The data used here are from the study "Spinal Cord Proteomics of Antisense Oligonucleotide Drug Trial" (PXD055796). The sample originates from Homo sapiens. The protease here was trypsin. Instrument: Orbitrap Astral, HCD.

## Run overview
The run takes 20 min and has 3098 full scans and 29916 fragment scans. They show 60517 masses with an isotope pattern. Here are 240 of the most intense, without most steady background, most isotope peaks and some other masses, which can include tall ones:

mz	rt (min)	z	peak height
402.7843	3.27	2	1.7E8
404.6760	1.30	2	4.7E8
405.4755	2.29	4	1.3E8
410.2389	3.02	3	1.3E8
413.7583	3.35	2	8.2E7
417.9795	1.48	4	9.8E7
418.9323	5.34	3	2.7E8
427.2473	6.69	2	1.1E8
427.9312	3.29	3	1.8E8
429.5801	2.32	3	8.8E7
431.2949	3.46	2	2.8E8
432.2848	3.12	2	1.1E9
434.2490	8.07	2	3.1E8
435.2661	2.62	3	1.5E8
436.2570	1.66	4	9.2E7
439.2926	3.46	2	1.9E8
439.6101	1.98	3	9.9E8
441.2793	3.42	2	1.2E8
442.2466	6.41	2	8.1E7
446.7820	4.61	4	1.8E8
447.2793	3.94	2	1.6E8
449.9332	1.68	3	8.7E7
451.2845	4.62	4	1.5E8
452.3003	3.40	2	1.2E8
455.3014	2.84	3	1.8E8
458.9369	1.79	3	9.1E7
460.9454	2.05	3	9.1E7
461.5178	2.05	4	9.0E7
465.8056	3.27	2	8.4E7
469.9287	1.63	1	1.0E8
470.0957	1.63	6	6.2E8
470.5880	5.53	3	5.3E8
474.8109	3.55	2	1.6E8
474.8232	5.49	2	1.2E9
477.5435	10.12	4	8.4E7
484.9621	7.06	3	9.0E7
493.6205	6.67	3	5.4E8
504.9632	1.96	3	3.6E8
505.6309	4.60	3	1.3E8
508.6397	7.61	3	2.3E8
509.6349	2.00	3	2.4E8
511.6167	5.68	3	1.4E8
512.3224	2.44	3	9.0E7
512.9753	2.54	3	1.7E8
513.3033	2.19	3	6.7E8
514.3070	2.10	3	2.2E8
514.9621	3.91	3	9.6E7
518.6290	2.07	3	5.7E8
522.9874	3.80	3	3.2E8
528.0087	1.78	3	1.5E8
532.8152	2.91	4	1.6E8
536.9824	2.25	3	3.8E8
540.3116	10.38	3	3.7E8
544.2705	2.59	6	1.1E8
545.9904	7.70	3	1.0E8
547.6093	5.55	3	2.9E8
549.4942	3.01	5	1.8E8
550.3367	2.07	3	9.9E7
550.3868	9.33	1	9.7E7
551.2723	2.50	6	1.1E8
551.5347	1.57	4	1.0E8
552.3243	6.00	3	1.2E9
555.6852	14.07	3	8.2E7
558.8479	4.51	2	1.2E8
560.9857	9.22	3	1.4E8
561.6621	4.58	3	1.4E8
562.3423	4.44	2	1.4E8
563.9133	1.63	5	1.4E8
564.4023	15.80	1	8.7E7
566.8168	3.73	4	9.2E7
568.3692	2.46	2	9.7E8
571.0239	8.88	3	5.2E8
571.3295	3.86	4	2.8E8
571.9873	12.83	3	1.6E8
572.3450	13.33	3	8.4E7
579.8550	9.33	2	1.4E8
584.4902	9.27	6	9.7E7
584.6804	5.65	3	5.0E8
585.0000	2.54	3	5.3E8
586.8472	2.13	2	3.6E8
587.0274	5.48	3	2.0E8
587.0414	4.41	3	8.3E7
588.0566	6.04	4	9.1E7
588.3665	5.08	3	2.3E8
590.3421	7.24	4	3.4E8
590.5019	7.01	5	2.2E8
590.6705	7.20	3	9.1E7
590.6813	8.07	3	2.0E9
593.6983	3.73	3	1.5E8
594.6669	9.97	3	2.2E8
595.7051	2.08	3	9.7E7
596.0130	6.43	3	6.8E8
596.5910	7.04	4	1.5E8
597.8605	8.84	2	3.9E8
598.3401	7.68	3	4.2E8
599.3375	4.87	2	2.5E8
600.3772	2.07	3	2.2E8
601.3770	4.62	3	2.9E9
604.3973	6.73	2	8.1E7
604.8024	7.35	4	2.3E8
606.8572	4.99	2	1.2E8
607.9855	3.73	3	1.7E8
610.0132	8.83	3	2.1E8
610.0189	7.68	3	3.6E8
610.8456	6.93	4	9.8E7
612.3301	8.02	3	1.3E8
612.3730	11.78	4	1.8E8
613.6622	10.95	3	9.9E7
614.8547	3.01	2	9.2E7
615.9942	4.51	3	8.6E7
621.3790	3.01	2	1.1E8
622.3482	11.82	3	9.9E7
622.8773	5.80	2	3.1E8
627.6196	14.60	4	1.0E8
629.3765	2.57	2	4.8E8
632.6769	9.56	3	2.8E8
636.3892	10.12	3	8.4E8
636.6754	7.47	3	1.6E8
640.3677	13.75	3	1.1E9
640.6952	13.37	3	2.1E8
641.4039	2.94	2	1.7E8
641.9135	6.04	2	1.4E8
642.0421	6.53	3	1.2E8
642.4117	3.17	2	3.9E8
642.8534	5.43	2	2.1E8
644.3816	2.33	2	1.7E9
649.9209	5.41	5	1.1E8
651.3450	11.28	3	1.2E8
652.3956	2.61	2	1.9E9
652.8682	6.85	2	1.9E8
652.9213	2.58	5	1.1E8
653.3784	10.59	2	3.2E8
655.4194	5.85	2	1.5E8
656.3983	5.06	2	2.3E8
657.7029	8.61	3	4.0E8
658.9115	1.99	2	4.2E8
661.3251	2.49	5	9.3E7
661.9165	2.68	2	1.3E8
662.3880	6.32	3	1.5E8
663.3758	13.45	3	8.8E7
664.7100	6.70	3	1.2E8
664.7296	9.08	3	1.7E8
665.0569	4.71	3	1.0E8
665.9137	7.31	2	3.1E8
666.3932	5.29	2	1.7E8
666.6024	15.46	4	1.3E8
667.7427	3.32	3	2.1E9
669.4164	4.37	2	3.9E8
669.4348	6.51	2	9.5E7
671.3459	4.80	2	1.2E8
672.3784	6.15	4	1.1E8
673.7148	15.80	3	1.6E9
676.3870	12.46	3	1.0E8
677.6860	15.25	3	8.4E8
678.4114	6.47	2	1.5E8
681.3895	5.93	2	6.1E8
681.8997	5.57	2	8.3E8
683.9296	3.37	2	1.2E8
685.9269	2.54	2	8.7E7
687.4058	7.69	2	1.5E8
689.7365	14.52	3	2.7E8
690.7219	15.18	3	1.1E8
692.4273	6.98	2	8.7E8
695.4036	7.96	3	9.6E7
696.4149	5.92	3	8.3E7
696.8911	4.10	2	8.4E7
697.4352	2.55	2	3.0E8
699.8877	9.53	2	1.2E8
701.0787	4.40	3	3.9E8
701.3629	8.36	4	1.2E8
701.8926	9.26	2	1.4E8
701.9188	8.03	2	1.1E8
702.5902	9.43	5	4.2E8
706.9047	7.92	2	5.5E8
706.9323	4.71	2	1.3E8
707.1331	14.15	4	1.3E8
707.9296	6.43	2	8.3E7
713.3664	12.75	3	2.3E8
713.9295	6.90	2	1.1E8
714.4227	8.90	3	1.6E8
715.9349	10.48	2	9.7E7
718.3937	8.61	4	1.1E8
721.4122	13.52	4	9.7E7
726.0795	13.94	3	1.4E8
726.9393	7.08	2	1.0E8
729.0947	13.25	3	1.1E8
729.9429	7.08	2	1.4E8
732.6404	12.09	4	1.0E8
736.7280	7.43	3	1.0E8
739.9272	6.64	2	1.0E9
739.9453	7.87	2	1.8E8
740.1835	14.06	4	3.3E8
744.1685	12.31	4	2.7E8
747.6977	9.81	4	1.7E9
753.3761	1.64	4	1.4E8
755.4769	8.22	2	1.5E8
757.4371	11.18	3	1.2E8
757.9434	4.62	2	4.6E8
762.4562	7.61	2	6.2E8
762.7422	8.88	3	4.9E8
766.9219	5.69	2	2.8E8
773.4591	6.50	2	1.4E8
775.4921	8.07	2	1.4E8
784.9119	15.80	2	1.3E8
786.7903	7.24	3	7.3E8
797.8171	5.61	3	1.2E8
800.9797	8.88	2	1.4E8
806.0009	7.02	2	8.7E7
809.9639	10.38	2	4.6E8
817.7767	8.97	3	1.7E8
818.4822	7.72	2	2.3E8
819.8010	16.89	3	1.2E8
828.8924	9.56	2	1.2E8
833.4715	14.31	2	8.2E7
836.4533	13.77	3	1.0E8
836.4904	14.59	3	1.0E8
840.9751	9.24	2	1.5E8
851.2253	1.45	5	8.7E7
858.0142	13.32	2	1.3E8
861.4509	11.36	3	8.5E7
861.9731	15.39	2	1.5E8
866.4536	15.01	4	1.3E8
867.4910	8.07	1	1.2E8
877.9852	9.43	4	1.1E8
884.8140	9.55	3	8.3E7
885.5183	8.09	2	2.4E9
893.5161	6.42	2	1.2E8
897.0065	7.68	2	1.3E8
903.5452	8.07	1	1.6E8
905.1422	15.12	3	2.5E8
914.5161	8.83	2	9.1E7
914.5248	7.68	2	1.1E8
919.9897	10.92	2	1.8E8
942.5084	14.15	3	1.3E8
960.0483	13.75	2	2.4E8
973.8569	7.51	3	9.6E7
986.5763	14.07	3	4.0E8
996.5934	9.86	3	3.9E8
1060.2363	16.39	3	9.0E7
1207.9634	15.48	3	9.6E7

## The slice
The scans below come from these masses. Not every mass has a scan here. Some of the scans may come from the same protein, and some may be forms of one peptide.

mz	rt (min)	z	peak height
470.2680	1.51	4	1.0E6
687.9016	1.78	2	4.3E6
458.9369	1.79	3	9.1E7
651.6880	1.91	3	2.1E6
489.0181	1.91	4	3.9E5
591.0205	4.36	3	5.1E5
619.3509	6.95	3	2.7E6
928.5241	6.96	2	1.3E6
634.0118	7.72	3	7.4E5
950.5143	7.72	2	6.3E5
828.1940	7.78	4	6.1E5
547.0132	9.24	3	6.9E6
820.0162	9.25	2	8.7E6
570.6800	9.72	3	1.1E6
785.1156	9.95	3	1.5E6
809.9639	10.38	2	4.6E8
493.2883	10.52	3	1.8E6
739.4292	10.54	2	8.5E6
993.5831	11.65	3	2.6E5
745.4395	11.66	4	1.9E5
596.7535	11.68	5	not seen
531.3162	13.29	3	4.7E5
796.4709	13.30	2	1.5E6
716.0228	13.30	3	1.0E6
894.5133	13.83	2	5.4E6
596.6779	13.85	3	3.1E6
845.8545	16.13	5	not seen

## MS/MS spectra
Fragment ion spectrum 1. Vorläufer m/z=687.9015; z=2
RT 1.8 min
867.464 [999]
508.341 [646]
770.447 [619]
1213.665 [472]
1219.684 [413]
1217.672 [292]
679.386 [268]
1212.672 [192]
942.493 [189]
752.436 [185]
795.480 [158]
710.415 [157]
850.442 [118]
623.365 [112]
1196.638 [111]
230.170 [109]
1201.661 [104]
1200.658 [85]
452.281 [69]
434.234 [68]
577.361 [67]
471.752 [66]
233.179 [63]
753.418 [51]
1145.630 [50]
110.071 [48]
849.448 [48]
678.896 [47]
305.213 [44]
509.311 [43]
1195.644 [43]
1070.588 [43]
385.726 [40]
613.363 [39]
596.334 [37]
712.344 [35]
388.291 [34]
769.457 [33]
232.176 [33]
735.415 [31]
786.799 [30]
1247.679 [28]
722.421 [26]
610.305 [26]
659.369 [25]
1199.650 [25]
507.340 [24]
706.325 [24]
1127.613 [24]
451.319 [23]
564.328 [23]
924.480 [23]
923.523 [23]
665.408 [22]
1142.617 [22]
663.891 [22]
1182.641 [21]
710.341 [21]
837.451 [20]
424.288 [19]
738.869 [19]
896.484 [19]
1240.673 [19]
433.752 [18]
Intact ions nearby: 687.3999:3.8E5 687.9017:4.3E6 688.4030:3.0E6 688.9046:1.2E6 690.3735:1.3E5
What it could be:
1. [+304.2071]-FGSRN[+0.9840]GK[+304.2071] (99%)
Fragment matches: 451.319 y1; 508.341 y2; 623.365 y3; 433.752 y5++; 923.523 y6; 452.281 b1; 596.334 b3; 752.436 b4; 867.464 b5; 434.234 b5++; 924.480 b6; 735.415 b4-NH3; 849.448 b5-H2O; 850.442 b5-NH3; 424.288 a1; 896.484 a6; 678.896 precursor-H2O++; 679.386 precursor-NH3++; 305.213 tag ion

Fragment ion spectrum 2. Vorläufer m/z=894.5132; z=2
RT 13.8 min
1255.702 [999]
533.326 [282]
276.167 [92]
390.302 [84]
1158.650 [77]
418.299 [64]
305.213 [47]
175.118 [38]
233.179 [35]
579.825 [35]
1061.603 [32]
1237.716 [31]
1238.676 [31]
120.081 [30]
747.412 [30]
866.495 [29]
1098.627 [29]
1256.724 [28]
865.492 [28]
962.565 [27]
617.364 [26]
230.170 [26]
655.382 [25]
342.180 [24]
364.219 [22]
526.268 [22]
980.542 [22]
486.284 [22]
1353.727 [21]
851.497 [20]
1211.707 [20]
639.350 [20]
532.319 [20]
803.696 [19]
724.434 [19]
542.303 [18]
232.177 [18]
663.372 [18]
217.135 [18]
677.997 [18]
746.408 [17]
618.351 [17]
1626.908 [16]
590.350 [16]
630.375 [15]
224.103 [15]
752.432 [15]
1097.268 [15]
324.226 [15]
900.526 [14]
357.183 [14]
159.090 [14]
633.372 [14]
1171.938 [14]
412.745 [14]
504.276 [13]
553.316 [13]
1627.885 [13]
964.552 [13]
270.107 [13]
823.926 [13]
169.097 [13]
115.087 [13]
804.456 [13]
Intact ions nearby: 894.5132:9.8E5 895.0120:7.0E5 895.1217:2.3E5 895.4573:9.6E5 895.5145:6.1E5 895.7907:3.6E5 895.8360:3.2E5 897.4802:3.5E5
What it could be:
1. [+304.2071]-LDPPPFSLIVETR (99%)
Fragment matches: 175.118 y1; 276.167 y2; 504.276 y4; 617.364 y5; 964.552 y8; 1061.603 y9; 1158.650 y10; 579.825 y10++; 1255.702 y11; 418.299 b1; 533.326 b2; 630.375 b3; 1238.676 y11-NH3; 1353.727 y12-NH3; 390.302 a1; 342.180 internal PPF; 526.268 internal PPPFS; 639.350 internal PPPFSL; 655.382 internal PPFSLI; 120.081 F immonium; 305.213 tag ion

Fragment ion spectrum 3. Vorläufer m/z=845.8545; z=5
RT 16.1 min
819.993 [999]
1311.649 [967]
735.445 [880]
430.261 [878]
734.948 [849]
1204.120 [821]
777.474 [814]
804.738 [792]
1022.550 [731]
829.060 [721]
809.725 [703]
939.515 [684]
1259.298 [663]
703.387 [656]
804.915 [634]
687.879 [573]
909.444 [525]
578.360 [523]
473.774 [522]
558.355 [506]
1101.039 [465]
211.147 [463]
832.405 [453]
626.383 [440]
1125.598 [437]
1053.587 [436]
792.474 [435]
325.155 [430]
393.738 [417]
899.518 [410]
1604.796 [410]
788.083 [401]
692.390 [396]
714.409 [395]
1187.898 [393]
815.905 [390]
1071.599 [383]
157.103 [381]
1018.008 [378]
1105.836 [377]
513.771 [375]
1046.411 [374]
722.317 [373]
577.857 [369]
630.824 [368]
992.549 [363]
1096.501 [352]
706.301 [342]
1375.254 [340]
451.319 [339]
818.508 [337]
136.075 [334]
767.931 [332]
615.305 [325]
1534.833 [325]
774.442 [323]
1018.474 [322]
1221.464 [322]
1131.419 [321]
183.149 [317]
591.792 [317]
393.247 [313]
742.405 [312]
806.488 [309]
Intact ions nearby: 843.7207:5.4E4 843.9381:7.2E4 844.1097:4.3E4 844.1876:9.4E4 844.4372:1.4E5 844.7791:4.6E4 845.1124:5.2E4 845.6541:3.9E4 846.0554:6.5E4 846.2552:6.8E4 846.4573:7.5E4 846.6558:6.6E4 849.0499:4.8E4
What it could be:
1. [+304.2071]-SK[+304.2071]PTDIFAIGFEEMVELN[+0.9840]AGNIVSASTTNQK[+304.2071] (30%)
2. [+304.2071]-SK[+304.2071]PTDIFAIGFEEMVELNAGN[+0.9840]IVSASTTNQK[+304.2071] (30%)
Fragment matches for the leading candidate: 451.319 y1; 1053.587 y7; 734.948 b8++; 819.993 b10++; 1022.550 b13++; 1534.833 b23-NH3++; 735.445 b8++ 13C

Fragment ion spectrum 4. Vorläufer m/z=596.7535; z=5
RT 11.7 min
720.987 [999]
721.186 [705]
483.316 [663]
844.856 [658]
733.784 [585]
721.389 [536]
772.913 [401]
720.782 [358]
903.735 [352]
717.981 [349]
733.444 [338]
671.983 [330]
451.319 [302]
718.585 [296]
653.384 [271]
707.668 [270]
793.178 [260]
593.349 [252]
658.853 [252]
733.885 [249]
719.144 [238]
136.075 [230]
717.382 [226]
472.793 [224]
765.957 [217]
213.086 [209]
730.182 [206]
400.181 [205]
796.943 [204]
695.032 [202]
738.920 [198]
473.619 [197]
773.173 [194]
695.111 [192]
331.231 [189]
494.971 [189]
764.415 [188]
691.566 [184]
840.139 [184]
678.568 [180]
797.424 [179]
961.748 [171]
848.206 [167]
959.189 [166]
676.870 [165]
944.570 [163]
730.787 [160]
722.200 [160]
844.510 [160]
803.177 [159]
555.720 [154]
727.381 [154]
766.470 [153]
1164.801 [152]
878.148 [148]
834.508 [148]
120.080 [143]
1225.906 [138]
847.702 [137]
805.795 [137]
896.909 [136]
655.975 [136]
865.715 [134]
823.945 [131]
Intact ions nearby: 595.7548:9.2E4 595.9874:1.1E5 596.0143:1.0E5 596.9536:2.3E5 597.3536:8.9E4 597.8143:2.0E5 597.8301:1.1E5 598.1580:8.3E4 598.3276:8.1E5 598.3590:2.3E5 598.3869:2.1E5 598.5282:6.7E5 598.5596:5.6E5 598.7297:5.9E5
What it could be:
1. [+304.2071]-DLK[+304.2071]PENLLYATPAPDAPLK[+304.2071] selected as M+1 (55%)
Fragment matches: 451.319 y1; 331.231 y3++; 944.570 y6; 472.793 y6++; 483.316 b3++; 653.384 b6++; 766.470 b8++; 136.075 Y immonium

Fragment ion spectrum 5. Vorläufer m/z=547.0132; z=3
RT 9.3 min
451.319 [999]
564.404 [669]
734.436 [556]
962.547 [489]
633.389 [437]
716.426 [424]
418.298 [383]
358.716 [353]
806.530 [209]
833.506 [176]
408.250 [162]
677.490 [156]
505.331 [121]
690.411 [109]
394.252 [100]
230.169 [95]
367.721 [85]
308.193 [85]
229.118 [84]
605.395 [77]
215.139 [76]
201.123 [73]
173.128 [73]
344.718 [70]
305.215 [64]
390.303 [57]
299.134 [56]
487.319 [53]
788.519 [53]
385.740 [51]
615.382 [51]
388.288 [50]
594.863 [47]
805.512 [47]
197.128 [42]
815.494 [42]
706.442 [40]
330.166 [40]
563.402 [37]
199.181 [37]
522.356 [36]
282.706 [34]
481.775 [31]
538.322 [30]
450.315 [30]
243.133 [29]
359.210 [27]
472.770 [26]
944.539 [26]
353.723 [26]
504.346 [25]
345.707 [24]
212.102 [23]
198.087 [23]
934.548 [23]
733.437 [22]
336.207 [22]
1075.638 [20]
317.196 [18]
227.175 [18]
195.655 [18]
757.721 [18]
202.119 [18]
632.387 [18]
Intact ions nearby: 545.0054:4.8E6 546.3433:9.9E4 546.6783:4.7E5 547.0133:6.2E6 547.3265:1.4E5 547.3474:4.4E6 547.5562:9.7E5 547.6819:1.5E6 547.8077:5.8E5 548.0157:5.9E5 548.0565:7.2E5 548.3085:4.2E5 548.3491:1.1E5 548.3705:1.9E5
What it could be:
1. [+304.2071]-ISQTVEILK[+304.2071] (99%)
Fragment matches: 451.319 y1; 564.404 y2; 282.706 y2++; 677.490 y3; 806.530 y4; 418.298 b1; 505.331 b2; 633.389 b3; 734.436 b4; 833.506 b5; 962.547 b6; 1075.638 b7; 788.519 y4-H2O; 487.319 b2-H2O; 615.382 b3-H2O; 716.426 b4-H2O; 815.494 b5-H2O; 944.539 b6-H2O; 390.303 a1; 605.395 a3; 706.442 a4; 805.512 a5; 934.548 a6; 173.128 internal TV-CO; 199.181 internal IL-CO; 201.123 internal TV; 215.139 internal EI-CO; 227.175 internal IL; 229.118 internal VE; 243.133 internal EI; 330.166 internal TVE; 305.215 tag ion

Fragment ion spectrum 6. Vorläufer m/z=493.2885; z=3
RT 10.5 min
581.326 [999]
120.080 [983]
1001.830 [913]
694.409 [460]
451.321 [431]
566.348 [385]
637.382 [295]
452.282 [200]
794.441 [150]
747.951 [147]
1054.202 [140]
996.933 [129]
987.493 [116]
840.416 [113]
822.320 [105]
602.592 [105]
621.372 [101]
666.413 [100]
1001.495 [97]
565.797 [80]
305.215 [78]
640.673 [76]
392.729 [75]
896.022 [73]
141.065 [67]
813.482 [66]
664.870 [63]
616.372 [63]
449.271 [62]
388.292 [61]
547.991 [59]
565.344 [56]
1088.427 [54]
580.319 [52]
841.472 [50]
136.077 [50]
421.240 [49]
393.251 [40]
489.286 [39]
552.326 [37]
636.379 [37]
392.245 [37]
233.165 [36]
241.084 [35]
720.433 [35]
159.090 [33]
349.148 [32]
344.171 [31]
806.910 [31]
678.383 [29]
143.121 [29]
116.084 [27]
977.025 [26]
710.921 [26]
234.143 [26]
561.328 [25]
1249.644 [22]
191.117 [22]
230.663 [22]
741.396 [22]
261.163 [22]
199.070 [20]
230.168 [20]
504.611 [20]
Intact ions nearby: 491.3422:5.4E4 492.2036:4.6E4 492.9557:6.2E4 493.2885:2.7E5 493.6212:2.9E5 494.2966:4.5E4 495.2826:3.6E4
What it could be:
1. [+304.2071]-FELFADK[+304.2071] (99%)
Fragment matches: 451.321 y1; 566.348 y2; 637.382 y3; 392.729 y4++; 449.271 y5++; 452.282 b1; 581.326 b2; 694.409 b3; 841.472 b4; 666.413 a3; 813.482 a4; 120.080 F immonium; 305.215 tag ion

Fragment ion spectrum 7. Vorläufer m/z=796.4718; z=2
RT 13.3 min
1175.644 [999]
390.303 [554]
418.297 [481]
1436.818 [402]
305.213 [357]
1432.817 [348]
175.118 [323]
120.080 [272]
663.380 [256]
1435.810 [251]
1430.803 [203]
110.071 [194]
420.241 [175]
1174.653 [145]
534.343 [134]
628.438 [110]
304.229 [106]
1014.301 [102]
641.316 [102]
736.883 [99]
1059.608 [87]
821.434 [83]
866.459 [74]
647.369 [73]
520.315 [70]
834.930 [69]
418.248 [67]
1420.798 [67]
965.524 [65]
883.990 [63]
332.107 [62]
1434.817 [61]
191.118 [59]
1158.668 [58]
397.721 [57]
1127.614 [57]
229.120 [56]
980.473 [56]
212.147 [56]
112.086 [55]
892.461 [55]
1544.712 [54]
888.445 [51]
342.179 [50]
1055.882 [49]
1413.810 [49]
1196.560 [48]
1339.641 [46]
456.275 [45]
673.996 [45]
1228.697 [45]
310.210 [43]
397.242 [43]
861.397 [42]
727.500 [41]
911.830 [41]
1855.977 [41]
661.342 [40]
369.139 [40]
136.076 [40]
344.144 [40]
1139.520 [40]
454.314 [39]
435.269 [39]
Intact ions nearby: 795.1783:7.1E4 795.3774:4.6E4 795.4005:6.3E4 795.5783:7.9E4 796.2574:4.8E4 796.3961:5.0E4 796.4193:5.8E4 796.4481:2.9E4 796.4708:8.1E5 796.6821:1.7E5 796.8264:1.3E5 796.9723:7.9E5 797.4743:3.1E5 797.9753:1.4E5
What it could be:
1. [+304.2071]-LPLVSDEVFIR (99%)
Fragment matches: 175.118 y1; 435.269 y3; 534.343 y4; 663.380 y5; 1174.653 y10; 418.297 b1; 628.438 b3; 727.500 b4; 418.248 y3-NH3; 390.303 a1; 310.210 internal PLV; 332.107 internal SDE; 344.144 internal DEV; 397.242 internal PLVS; 641.316 internal PLVSDE; 112.086 R-NH3 immonium; 120.080 F immonium; 305.213 tag ion

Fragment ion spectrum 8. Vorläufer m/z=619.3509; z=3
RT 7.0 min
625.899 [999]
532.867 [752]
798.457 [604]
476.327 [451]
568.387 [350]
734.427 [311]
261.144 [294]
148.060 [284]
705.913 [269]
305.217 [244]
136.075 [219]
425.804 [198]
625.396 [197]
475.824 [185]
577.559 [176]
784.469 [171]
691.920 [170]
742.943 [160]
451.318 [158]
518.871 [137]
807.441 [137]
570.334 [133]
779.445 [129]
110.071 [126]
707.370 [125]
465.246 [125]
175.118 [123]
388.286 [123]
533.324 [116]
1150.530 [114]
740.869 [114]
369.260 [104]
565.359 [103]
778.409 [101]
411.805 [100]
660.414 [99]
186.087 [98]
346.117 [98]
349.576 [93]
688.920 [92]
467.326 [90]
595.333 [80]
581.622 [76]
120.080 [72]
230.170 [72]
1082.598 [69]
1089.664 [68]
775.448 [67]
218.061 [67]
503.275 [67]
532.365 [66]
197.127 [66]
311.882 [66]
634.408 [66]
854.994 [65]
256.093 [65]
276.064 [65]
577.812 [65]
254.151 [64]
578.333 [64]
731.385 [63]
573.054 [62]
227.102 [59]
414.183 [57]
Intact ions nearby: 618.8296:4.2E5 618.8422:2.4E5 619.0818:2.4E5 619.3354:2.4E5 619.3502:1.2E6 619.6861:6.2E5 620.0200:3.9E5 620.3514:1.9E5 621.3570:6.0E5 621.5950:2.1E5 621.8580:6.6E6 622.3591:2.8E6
What it could be:
1. [+304.2071]-K[+304.2071]ITIADC[+57.0215]GQLE (99%)
Fragment matches: 148.060 y1; 261.144 y2; 369.260 b1++; 425.804 b2++; 476.327 b3++; 532.867 b4++; 568.387 b5++; 625.899 b6++; 705.913 b7++; 734.427 b8++; 798.457 b9++; 854.994 b10++; 467.326 b3-H2O++; 186.087 internal GQ; 218.061 internal C[+57.0215]G; 276.064 internal DC[+57.0215]; 346.117 internal C[+57.0215]GQ

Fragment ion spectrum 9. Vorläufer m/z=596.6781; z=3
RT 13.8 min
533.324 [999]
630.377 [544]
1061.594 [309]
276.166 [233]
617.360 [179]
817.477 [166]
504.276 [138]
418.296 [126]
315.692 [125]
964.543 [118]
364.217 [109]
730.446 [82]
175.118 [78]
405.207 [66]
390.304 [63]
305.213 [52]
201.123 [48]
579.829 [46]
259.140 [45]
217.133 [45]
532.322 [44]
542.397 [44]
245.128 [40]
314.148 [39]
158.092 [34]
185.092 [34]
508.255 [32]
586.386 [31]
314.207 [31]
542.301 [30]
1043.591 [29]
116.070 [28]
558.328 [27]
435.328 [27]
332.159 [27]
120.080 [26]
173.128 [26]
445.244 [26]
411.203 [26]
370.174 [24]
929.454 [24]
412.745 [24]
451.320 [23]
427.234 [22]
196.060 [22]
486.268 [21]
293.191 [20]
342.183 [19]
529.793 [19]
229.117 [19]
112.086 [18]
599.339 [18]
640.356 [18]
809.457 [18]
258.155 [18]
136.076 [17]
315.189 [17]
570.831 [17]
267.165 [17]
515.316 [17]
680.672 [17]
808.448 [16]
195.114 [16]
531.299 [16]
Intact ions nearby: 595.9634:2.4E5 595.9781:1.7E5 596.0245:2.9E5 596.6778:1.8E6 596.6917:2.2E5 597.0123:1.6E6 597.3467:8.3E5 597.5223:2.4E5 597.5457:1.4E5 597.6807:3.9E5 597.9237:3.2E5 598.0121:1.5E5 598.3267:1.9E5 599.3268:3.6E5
The same neutral mass as scan 2, in a different charge state and at about the same time. Shared peaks include scan 2's b3, y1, y2, y4, y5, y8, y9 and y10++.
What it could be:
1. [+304.2071]-LDPPPFSLIVETR (99%)
Fragment matches: 175.118 y1; 276.166 y2; 405.207 y3; 504.276 y4; 617.360 y5; 730.446 y6; 817.477 y7; 964.543 y8; 1061.594 y9; 531.299 y9++; 579.829 y10++; 418.296 b1; 533.324 b2; 630.377 b3; 158.092 y1-NH3; 258.155 y2-H2O; 259.140 y2-NH3; 486.268 y4-H2O; 1043.591 y9-H2O; 515.316 b2-H2O; 390.304 a1; 173.128 internal SL-CO; 195.114 internal PP; 201.123 internal SL; 217.133 internal PF-CO; 229.117 internal VE; 245.128 internal PF; 314.148 internal PFS-H2O; 314.207 internal SLI; 332.159 internal PFS; 342.183 internal PPF; 445.244 internal PFSL; 558.328 internal PFSLI; 112.086 R-NH3 immonium; 120.080 F immonium; 305.213 tag ion

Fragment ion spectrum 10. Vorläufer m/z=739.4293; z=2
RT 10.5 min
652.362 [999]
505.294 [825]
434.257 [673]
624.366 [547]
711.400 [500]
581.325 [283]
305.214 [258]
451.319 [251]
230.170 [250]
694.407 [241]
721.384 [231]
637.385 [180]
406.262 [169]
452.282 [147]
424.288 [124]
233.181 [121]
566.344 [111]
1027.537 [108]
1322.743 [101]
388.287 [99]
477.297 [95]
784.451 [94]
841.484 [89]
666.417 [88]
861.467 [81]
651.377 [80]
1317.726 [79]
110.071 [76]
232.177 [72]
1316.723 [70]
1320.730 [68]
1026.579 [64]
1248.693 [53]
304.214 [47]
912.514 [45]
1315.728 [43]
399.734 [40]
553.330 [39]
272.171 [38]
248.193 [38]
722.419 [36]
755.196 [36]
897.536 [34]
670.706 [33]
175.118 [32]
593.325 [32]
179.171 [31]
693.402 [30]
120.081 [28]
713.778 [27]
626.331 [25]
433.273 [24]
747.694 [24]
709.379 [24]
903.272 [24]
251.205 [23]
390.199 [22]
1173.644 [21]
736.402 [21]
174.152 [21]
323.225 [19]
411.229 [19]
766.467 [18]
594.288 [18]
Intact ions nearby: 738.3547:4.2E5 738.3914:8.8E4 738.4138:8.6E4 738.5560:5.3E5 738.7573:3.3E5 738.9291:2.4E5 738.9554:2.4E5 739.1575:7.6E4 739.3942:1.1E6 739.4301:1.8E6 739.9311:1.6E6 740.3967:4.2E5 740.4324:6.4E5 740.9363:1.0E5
Same neutral mass as scan 6, at another charge and at about the same time. The peaks in common include that scan's b1, b2, b3, b4, y1, y2 and y3.
What it could be:
1. [+304.2071]-FELFADK[+304.2071] (99%)
Fragment matches: 451.319 y1; 566.344 y2; 637.385 y3; 784.451 y4; 897.536 y5; 1026.579 y6; 452.282 b1; 581.325 b2; 694.407 b3; 841.484 b4; 912.514 b5; 1027.537 b6; 424.288 a1; 553.330 a2; 666.417 a3; 390.199 internal ELF; 120.081 F immonium; 305.214 tag ion

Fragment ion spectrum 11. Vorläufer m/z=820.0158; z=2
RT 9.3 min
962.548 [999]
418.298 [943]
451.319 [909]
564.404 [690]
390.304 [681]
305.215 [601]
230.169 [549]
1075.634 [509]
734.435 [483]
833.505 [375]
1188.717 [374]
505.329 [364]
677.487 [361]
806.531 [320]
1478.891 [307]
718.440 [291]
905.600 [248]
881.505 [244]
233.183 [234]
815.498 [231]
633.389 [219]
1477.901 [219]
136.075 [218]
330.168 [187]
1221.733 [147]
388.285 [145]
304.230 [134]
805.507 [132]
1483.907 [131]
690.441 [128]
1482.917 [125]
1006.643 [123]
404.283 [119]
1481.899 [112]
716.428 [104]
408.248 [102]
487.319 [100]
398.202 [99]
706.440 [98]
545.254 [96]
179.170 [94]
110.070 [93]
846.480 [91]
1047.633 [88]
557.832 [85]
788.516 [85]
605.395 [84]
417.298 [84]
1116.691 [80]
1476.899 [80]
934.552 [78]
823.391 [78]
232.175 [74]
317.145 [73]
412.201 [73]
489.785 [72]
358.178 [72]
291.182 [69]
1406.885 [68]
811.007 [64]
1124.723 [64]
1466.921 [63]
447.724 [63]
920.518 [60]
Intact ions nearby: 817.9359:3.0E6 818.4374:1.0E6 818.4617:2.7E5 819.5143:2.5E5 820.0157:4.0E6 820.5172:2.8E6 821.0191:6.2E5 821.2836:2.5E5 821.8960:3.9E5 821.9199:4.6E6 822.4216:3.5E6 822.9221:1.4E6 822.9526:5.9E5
Same neutral mass as scan 5, at another charge and at about the same time. The peaks in common include that scan's b4, b5, b6, b7, y1, y2, y3 and y4.
What it could be:
1. [+304.2071]-ISQTVEILK[+304.2071] (99%)
Fragment matches: 451.319 y1; 564.404 y2; 677.487 y3; 806.531 y4; 905.600 y5; 1006.643 y6; 1221.733 y8; 418.298 b1; 505.329 b2; 633.389 b3; 734.435 b4; 833.505 b5; 962.548 b6; 1075.634 b7; 1188.717 b8; 788.516 y4-H2O; 1116.691 y7-H2O; 487.319 b2-H2O; 716.428 b4-H2O; 815.498 b5-H2O; 390.304 a1; 605.395 a3; 706.440 a4; 805.507 a5; 934.552 a6; 1047.633 a7; 811.007 precursor-H2O++; 317.145 internal SQT; 330.168 internal TVE; 305.215 tag ion

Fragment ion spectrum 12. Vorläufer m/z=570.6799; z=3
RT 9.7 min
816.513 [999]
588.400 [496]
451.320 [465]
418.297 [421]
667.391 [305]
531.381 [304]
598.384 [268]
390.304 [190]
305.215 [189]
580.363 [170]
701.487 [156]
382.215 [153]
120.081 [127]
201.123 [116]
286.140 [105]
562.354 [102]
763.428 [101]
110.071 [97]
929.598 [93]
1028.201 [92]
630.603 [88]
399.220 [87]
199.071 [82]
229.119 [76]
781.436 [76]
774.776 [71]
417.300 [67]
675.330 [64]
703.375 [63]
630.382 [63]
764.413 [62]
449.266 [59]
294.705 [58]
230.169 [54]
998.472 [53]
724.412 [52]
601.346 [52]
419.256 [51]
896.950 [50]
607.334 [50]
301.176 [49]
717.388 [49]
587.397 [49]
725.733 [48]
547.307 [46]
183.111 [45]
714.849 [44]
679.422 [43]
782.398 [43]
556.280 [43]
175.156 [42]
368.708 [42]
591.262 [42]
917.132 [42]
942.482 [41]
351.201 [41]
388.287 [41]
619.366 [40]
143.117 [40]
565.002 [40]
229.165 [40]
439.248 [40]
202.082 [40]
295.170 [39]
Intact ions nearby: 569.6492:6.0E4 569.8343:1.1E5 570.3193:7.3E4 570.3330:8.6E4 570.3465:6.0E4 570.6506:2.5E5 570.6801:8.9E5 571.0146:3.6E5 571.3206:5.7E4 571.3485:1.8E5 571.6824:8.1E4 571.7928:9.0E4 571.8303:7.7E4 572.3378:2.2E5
What it could be:
1. [+304.2071]-IIGIDINSEK[+304.2071] (99%)
Fragment matches: 451.320 y1; 580.363 y2; 667.391 y3; 781.436 y4; 418.297 b1; 531.381 b2; 588.400 b3; 701.487 b4; 816.513 b5; 929.598 b6; 562.354 y2-H2O; 763.428 y4-H2O; 764.413 y4-NH3; 382.215 y4-H2O++; 439.248 y5-NH3++; 390.304 a1; 565.002 precursor-NH3+++; 201.123 internal ID-CO; 202.082 internal NS; 229.119 internal ID; 286.140 internal GID; 399.220 internal IGID; 305.215 tag ion

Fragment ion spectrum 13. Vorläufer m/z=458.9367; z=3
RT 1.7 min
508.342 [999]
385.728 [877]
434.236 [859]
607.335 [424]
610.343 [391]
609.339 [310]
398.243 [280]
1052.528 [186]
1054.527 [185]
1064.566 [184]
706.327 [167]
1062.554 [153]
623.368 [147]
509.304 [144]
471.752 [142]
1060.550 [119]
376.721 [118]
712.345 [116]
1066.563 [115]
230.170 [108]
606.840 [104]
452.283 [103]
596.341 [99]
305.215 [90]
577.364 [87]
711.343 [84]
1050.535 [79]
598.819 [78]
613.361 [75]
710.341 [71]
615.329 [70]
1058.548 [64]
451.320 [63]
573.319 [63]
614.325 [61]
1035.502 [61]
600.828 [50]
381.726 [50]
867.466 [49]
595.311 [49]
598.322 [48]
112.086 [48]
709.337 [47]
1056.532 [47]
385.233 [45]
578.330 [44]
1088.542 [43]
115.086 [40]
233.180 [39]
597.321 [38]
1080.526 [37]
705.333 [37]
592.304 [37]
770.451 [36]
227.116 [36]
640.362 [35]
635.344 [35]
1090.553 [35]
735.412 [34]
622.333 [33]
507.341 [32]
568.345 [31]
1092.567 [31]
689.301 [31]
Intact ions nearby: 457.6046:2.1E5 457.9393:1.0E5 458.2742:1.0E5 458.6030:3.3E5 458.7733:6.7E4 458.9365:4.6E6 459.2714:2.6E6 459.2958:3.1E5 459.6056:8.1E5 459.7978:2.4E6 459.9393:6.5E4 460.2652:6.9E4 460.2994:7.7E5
The same neutral mass as scan 1, at another charge and at about the same time. The peaks in common include that scan's b1, b3, b5, b5++, y1, y2 and y3.
What it could be:
1. [+304.2071]-FGSRN[+0.9840]GK[+304.2071] (99%)
Fragment matches: 451.320 y1; 508.342 y2; 623.368 y3; 452.283 b1; 509.304 b2; 596.341 b3; 376.721 b4++; 867.466 b5; 434.236 b5++; 381.726 y4-NH3++; 578.330 b3-H2O; 735.412 b4-NH3; 568.345 a3; 112.086 R-NH3 immonium; 305.215 tag ion

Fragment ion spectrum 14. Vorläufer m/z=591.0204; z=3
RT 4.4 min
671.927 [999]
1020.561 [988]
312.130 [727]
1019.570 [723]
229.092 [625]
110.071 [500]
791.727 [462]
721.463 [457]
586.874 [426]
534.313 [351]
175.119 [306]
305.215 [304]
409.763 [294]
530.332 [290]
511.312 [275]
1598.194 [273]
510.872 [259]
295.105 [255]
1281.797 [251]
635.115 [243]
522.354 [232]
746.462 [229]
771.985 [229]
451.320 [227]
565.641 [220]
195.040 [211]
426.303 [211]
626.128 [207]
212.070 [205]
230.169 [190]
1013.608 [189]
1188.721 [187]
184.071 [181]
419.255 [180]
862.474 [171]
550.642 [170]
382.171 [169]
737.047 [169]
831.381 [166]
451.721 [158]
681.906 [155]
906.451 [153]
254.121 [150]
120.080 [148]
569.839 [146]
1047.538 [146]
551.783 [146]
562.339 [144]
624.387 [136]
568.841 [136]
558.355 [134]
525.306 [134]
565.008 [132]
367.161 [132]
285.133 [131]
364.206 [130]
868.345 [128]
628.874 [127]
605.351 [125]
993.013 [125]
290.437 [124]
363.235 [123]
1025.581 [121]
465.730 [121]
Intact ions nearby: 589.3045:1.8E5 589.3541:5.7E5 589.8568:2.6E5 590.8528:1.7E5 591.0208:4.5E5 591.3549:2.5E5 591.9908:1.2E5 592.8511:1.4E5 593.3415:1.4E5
What it could be:
1. NNTVGLIQLNRPK[+304.2071] (99%)
Fragment matches: 451.320 y1; 409.763 y4++; 530.332 y6++; 586.874 y7++; 671.927 y9++; 721.463 y10++; 771.985 y11++; 229.092 b2; 212.070 b2-NH3; 312.130 b3-H2O; 305.215 tag ion

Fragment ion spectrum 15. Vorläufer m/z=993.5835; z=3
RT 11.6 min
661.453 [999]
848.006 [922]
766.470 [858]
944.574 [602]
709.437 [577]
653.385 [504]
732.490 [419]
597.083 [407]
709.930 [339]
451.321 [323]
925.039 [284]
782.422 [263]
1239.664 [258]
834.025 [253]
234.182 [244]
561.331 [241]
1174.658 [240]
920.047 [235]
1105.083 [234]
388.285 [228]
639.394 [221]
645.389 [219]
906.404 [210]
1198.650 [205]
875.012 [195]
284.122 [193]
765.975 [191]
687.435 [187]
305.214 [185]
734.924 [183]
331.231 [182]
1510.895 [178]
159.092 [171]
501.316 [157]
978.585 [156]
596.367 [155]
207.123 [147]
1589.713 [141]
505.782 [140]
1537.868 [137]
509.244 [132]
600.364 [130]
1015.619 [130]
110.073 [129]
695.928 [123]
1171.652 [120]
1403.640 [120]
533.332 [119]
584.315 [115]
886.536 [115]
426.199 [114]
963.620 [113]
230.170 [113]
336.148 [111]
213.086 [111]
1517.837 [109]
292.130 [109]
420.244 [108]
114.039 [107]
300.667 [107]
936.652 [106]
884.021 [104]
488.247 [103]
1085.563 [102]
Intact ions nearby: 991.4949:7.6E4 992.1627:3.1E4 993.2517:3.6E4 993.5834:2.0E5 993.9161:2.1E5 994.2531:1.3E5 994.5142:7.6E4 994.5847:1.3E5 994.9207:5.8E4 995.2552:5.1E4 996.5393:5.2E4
What it could be:
1. [+304.2071]-DLK[+304.2071]PENLLYATPAPDAPLK[+304.2071] (99%)
Fragment matches: 451.321 y1; 661.453 y3; 331.231 y3++; 732.490 y4; 944.574 y6; 1015.619 y7; 420.244 b1; 533.332 b2; 596.367 b5++; 653.385 b6++; 709.930 b7++; 766.470 b8++; 848.006 b9++; 875.012 b10-NH3++; 925.039 b11-H2O++; 213.086 internal PD; 305.214 tag ion

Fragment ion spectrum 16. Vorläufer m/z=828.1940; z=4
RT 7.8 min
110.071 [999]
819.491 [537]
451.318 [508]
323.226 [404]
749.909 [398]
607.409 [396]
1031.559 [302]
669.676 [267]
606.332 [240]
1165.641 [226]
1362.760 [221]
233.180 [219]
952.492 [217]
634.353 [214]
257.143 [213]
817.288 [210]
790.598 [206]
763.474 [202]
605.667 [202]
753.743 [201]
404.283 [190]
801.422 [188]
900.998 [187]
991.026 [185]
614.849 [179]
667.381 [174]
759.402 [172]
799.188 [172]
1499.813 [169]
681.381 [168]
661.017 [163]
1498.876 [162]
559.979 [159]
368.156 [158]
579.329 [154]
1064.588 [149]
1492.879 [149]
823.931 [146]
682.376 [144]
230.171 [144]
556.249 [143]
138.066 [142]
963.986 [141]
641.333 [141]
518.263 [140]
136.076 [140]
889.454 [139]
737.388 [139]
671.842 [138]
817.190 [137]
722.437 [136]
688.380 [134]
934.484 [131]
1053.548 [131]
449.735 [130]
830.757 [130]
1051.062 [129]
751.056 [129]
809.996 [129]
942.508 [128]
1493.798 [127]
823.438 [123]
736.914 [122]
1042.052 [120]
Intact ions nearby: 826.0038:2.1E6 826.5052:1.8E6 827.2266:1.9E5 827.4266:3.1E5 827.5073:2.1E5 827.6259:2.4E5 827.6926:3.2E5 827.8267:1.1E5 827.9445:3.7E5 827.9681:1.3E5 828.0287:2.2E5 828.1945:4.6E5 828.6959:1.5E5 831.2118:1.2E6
What it could be:
1. [+304.2071]-ARPEYMLPVHFYGRVEHTPDGVK[+304.2071] selected as M+3 (80%)
Fragment matches: 451.318 y1; 607.409 y3; 722.437 y4; 819.491 y5; 682.376 y15+++; 1165.641 b7; 681.381 b9++; 749.909 b10++; 823.438 b11++; 634.353 y9-H2O++; 518.263 b6-NH3++; 368.156 internal EHT; 110.071 H immonium; 136.076 Y immonium

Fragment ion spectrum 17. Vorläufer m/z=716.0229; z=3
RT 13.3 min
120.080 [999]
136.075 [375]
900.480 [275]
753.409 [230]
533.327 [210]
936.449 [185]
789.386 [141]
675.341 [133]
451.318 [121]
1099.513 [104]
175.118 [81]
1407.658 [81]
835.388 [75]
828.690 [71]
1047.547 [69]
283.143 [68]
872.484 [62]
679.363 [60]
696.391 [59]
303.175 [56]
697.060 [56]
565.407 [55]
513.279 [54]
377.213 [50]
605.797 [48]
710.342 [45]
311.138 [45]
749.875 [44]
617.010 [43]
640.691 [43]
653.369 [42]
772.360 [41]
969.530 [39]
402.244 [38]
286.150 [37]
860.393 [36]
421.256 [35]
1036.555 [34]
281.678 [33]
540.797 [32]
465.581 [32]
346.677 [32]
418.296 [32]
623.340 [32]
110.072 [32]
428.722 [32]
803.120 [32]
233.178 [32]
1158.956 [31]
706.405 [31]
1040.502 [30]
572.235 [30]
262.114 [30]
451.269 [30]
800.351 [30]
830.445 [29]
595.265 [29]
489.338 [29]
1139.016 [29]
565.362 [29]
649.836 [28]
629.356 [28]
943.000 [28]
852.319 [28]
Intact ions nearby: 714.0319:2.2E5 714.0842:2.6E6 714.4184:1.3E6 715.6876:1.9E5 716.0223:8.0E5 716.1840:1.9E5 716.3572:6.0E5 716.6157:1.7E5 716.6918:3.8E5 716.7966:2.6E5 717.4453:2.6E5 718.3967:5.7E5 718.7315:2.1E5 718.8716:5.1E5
What it could be:
1. [+304.2071]-LDYGFFYFNGSEVQR (99%)
Fragment matches: 175.118 y1; 303.175 y2; 402.244 y3; 675.341 y6; 789.386 y7; 936.449 y8; 1099.513 y9; 418.296 b1; 533.327 b2; 696.391 b3; 753.409 b4; 900.480 b5; 1047.547 b6; 286.150 y2-NH3; 513.279 y4-H2O; 772.360 y7-NH3; 872.484 a5; 710.342 precursor-NH3+++; 283.143 internal FY-CO; 311.138 internal FY; 120.080 F immonium; 136.075 Y immonium

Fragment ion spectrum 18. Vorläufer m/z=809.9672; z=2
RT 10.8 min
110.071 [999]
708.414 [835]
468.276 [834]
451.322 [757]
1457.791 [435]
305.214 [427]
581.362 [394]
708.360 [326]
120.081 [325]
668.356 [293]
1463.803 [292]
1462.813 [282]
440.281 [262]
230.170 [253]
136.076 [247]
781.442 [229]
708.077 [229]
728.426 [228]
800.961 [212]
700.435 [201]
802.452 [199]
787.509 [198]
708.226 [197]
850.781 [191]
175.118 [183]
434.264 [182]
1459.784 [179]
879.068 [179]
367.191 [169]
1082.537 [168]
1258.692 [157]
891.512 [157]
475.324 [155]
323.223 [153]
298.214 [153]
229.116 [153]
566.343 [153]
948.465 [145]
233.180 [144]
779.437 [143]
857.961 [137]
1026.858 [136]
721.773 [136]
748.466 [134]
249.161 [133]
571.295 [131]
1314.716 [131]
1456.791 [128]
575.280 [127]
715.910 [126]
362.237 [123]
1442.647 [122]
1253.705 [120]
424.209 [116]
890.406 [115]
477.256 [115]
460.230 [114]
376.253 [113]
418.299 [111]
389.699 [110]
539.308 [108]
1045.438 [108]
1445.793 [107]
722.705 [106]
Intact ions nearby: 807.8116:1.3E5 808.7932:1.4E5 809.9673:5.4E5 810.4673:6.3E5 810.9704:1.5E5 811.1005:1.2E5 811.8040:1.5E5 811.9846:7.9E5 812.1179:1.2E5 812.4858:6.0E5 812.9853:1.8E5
What it could be:
1. [+304.2071]-YIFPLDDK[+304.2071] (60%)
Fragment matches: 451.322 y1; 566.343 y2; 891.512 y5; 468.276 b1; 581.362 b2; 728.426 b3; 440.281 a1; 700.435 a3; 800.961 precursor-H2O++; 120.081 F immonium; 136.076 Y immonium; 305.214 tag ion

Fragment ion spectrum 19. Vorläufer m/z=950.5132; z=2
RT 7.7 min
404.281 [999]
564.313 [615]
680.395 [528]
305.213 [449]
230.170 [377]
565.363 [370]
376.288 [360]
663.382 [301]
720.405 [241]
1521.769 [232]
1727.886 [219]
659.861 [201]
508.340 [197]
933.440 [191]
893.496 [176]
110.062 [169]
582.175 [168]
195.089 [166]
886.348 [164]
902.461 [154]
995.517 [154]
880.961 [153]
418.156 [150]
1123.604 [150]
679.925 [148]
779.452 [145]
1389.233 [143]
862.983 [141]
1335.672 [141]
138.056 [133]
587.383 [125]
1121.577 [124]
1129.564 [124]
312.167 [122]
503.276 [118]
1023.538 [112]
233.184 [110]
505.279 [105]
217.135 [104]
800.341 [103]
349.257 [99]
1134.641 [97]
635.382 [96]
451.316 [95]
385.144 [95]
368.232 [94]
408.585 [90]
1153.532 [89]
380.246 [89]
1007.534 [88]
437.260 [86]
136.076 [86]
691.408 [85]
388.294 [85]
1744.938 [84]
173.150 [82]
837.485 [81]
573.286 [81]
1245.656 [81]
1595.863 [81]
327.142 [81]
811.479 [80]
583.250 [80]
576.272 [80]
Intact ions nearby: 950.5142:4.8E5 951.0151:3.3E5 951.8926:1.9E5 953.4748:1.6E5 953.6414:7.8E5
What it could be:
1. [+304.2071]-VC[+57.0215]VGTWNVN[+0.9840]GGK[+304.2071] (99%)
Fragment matches: 451.316 y1; 508.340 y2; 565.363 y3; 680.395 y4; 779.452 y5; 893.496 y6; 404.281 b1; 564.313 b2; 663.382 b3; 720.405 b4; 1007.534 b6; 1121.577 b7; 1335.672 b9; 659.861 y10-H2O++; 376.288 a1; 635.382 a3; 305.213 tag ion

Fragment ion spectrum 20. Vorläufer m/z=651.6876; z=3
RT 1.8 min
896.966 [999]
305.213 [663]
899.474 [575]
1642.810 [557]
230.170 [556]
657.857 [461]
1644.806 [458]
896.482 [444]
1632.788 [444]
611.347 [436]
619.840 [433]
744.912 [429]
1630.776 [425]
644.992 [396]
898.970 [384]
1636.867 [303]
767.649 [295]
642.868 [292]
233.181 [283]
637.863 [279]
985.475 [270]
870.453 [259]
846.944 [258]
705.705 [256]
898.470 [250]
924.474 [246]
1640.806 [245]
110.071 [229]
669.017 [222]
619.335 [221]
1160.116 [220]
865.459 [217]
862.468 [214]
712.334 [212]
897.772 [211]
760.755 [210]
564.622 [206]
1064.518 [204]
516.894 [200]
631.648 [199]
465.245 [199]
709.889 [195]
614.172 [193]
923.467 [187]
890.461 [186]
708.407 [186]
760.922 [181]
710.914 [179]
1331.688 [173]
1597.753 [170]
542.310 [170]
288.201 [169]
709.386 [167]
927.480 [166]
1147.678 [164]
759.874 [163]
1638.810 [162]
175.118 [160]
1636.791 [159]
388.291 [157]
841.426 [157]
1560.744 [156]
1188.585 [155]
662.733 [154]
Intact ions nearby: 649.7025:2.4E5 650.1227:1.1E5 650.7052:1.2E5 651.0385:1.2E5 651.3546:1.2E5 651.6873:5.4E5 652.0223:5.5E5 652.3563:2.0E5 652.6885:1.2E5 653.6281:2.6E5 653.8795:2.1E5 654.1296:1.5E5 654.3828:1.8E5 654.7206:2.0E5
What it could be:
1. [+304.2071]-C[+57.0215]AK[+304.2071]DC[+57.0215]VC[+57.0215]K[+304.2071] (90%)
Fragment matches: 611.347 y2; 870.453 y4; 985.475 y5; 709.386 y6++; 744.912 y7++; 465.245 b1; 542.310 b4++; 305.213 tag ion; 709.889 y6++ 13C

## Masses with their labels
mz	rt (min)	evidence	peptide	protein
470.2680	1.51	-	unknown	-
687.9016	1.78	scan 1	[+304.2071]-FGSRN[+0.9840]GK[+304.2071]	PPIA
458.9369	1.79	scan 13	[+304.2071]-FGSRN[+0.9840]GK[+304.2071]	PPIA
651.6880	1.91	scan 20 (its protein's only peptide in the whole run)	[+304.2071]-C[+57.0215]AK[+304.2071]DC[+57.0215]VC[+57.0215]K[+304.2071]	MT3 (rests on one peptide)
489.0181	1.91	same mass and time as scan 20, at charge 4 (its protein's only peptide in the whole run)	[+304.2071]-C[+57.0215]AK[+304.2071]DC[+57.0215]VC[+57.0215]K[+304.2071]	MT3 (rests on one peptide)
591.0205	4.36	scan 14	NNTVGLIQLNRPK[+304.2071]	ECHS1
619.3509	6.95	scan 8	[+304.2071]-K[+304.2071]ITIADC[+57.0215]GQLE	PPIA
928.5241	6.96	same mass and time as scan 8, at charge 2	[+304.2071]-K[+304.2071]ITIADC[+57.0215]GQLE	PPIA
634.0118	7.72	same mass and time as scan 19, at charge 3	[+304.2071]-VC[+57.0215]VGTWNVN[+0.9840]GGK[+304.2071]	SYNJ1
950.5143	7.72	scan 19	[+304.2071]-VC[+57.0215]VGTWNVN[+0.9840]GGK[+304.2071]	SYNJ1
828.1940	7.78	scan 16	[+304.2071]-ARPEYMLPVHFYGRVEHTPDGVK[+304.2071] selected as M+3 (uncertain)	PYGB, if the peptide is right
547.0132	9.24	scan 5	[+304.2071]-ISQTVEILK[+304.2071]	SEPTIN5
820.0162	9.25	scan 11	[+304.2071]-ISQTVEILK[+304.2071]	SEPTIN5
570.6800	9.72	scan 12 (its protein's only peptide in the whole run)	[+304.2071]-IIGIDINSEK[+304.2071]	ADH4 (rests on one peptide)
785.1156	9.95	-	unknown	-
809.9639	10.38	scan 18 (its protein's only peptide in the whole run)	[+304.2071]-YIFPLDDK[+304.2071] (uncertain)	PARP4, if the peptide is right (rests on one peptide)
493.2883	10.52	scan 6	[+304.2071]-FELFADK[+304.2071]	PPIA
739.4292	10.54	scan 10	[+304.2071]-FELFADK[+304.2071]	PPIA
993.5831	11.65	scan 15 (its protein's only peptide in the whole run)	[+304.2071]-DLK[+304.2071]PENLLYATPAPDAPLK[+304.2071]	CAMK4 (rests on one peptide)
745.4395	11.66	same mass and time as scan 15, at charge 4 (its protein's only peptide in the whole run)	[+304.2071]-DLK[+304.2071]PENLLYATPAPDAPLK[+304.2071]	CAMK4 (rests on one peptide)
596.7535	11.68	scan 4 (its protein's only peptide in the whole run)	[+304.2071]-DLK[+304.2071]PENLLYATPAPDAPLK[+304.2071] selected as M+1 (uncertain)	CAMK4, if the peptide is right (rests on one peptide)
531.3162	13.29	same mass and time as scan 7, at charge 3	[+304.2071]-LPLVSDEVFIR	PYGB
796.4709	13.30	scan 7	[+304.2071]-LPLVSDEVFIR	PYGB
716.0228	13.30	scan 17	[+304.2071]-LDYGFFYFNGSEVQR	SYNJ1
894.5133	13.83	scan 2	[+304.2071]-LDPPPFSLIVETR	SYNJ1
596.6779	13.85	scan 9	[+304.2071]-LDPPPFSLIVETR	SYNJ1
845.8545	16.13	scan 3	[+304.2071]-SK[+304.2071]PTDIFAIGFEEMVELN[+0.9840]AGNIVSASTTNQK[+304.2071] (only a guess)	SYNJ1, if the peptide is right

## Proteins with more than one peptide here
- Scans 1, 6, 8, 10 and 13: 3 peptides of Peptidyl-prolyl cis-trans isomerase A (PPIA, P62937). These scans cover residues 22-28, 145-151 and 155-165 of its 165 residues.
- Scans 2, 9, 17 and 19: 3 peptides of Synaptojanin-1 (SYNJ1, O43426). These scans cover residues 13-25, 359-373 and 535-546 of its 1573 residues. Scan 3 may belong here too.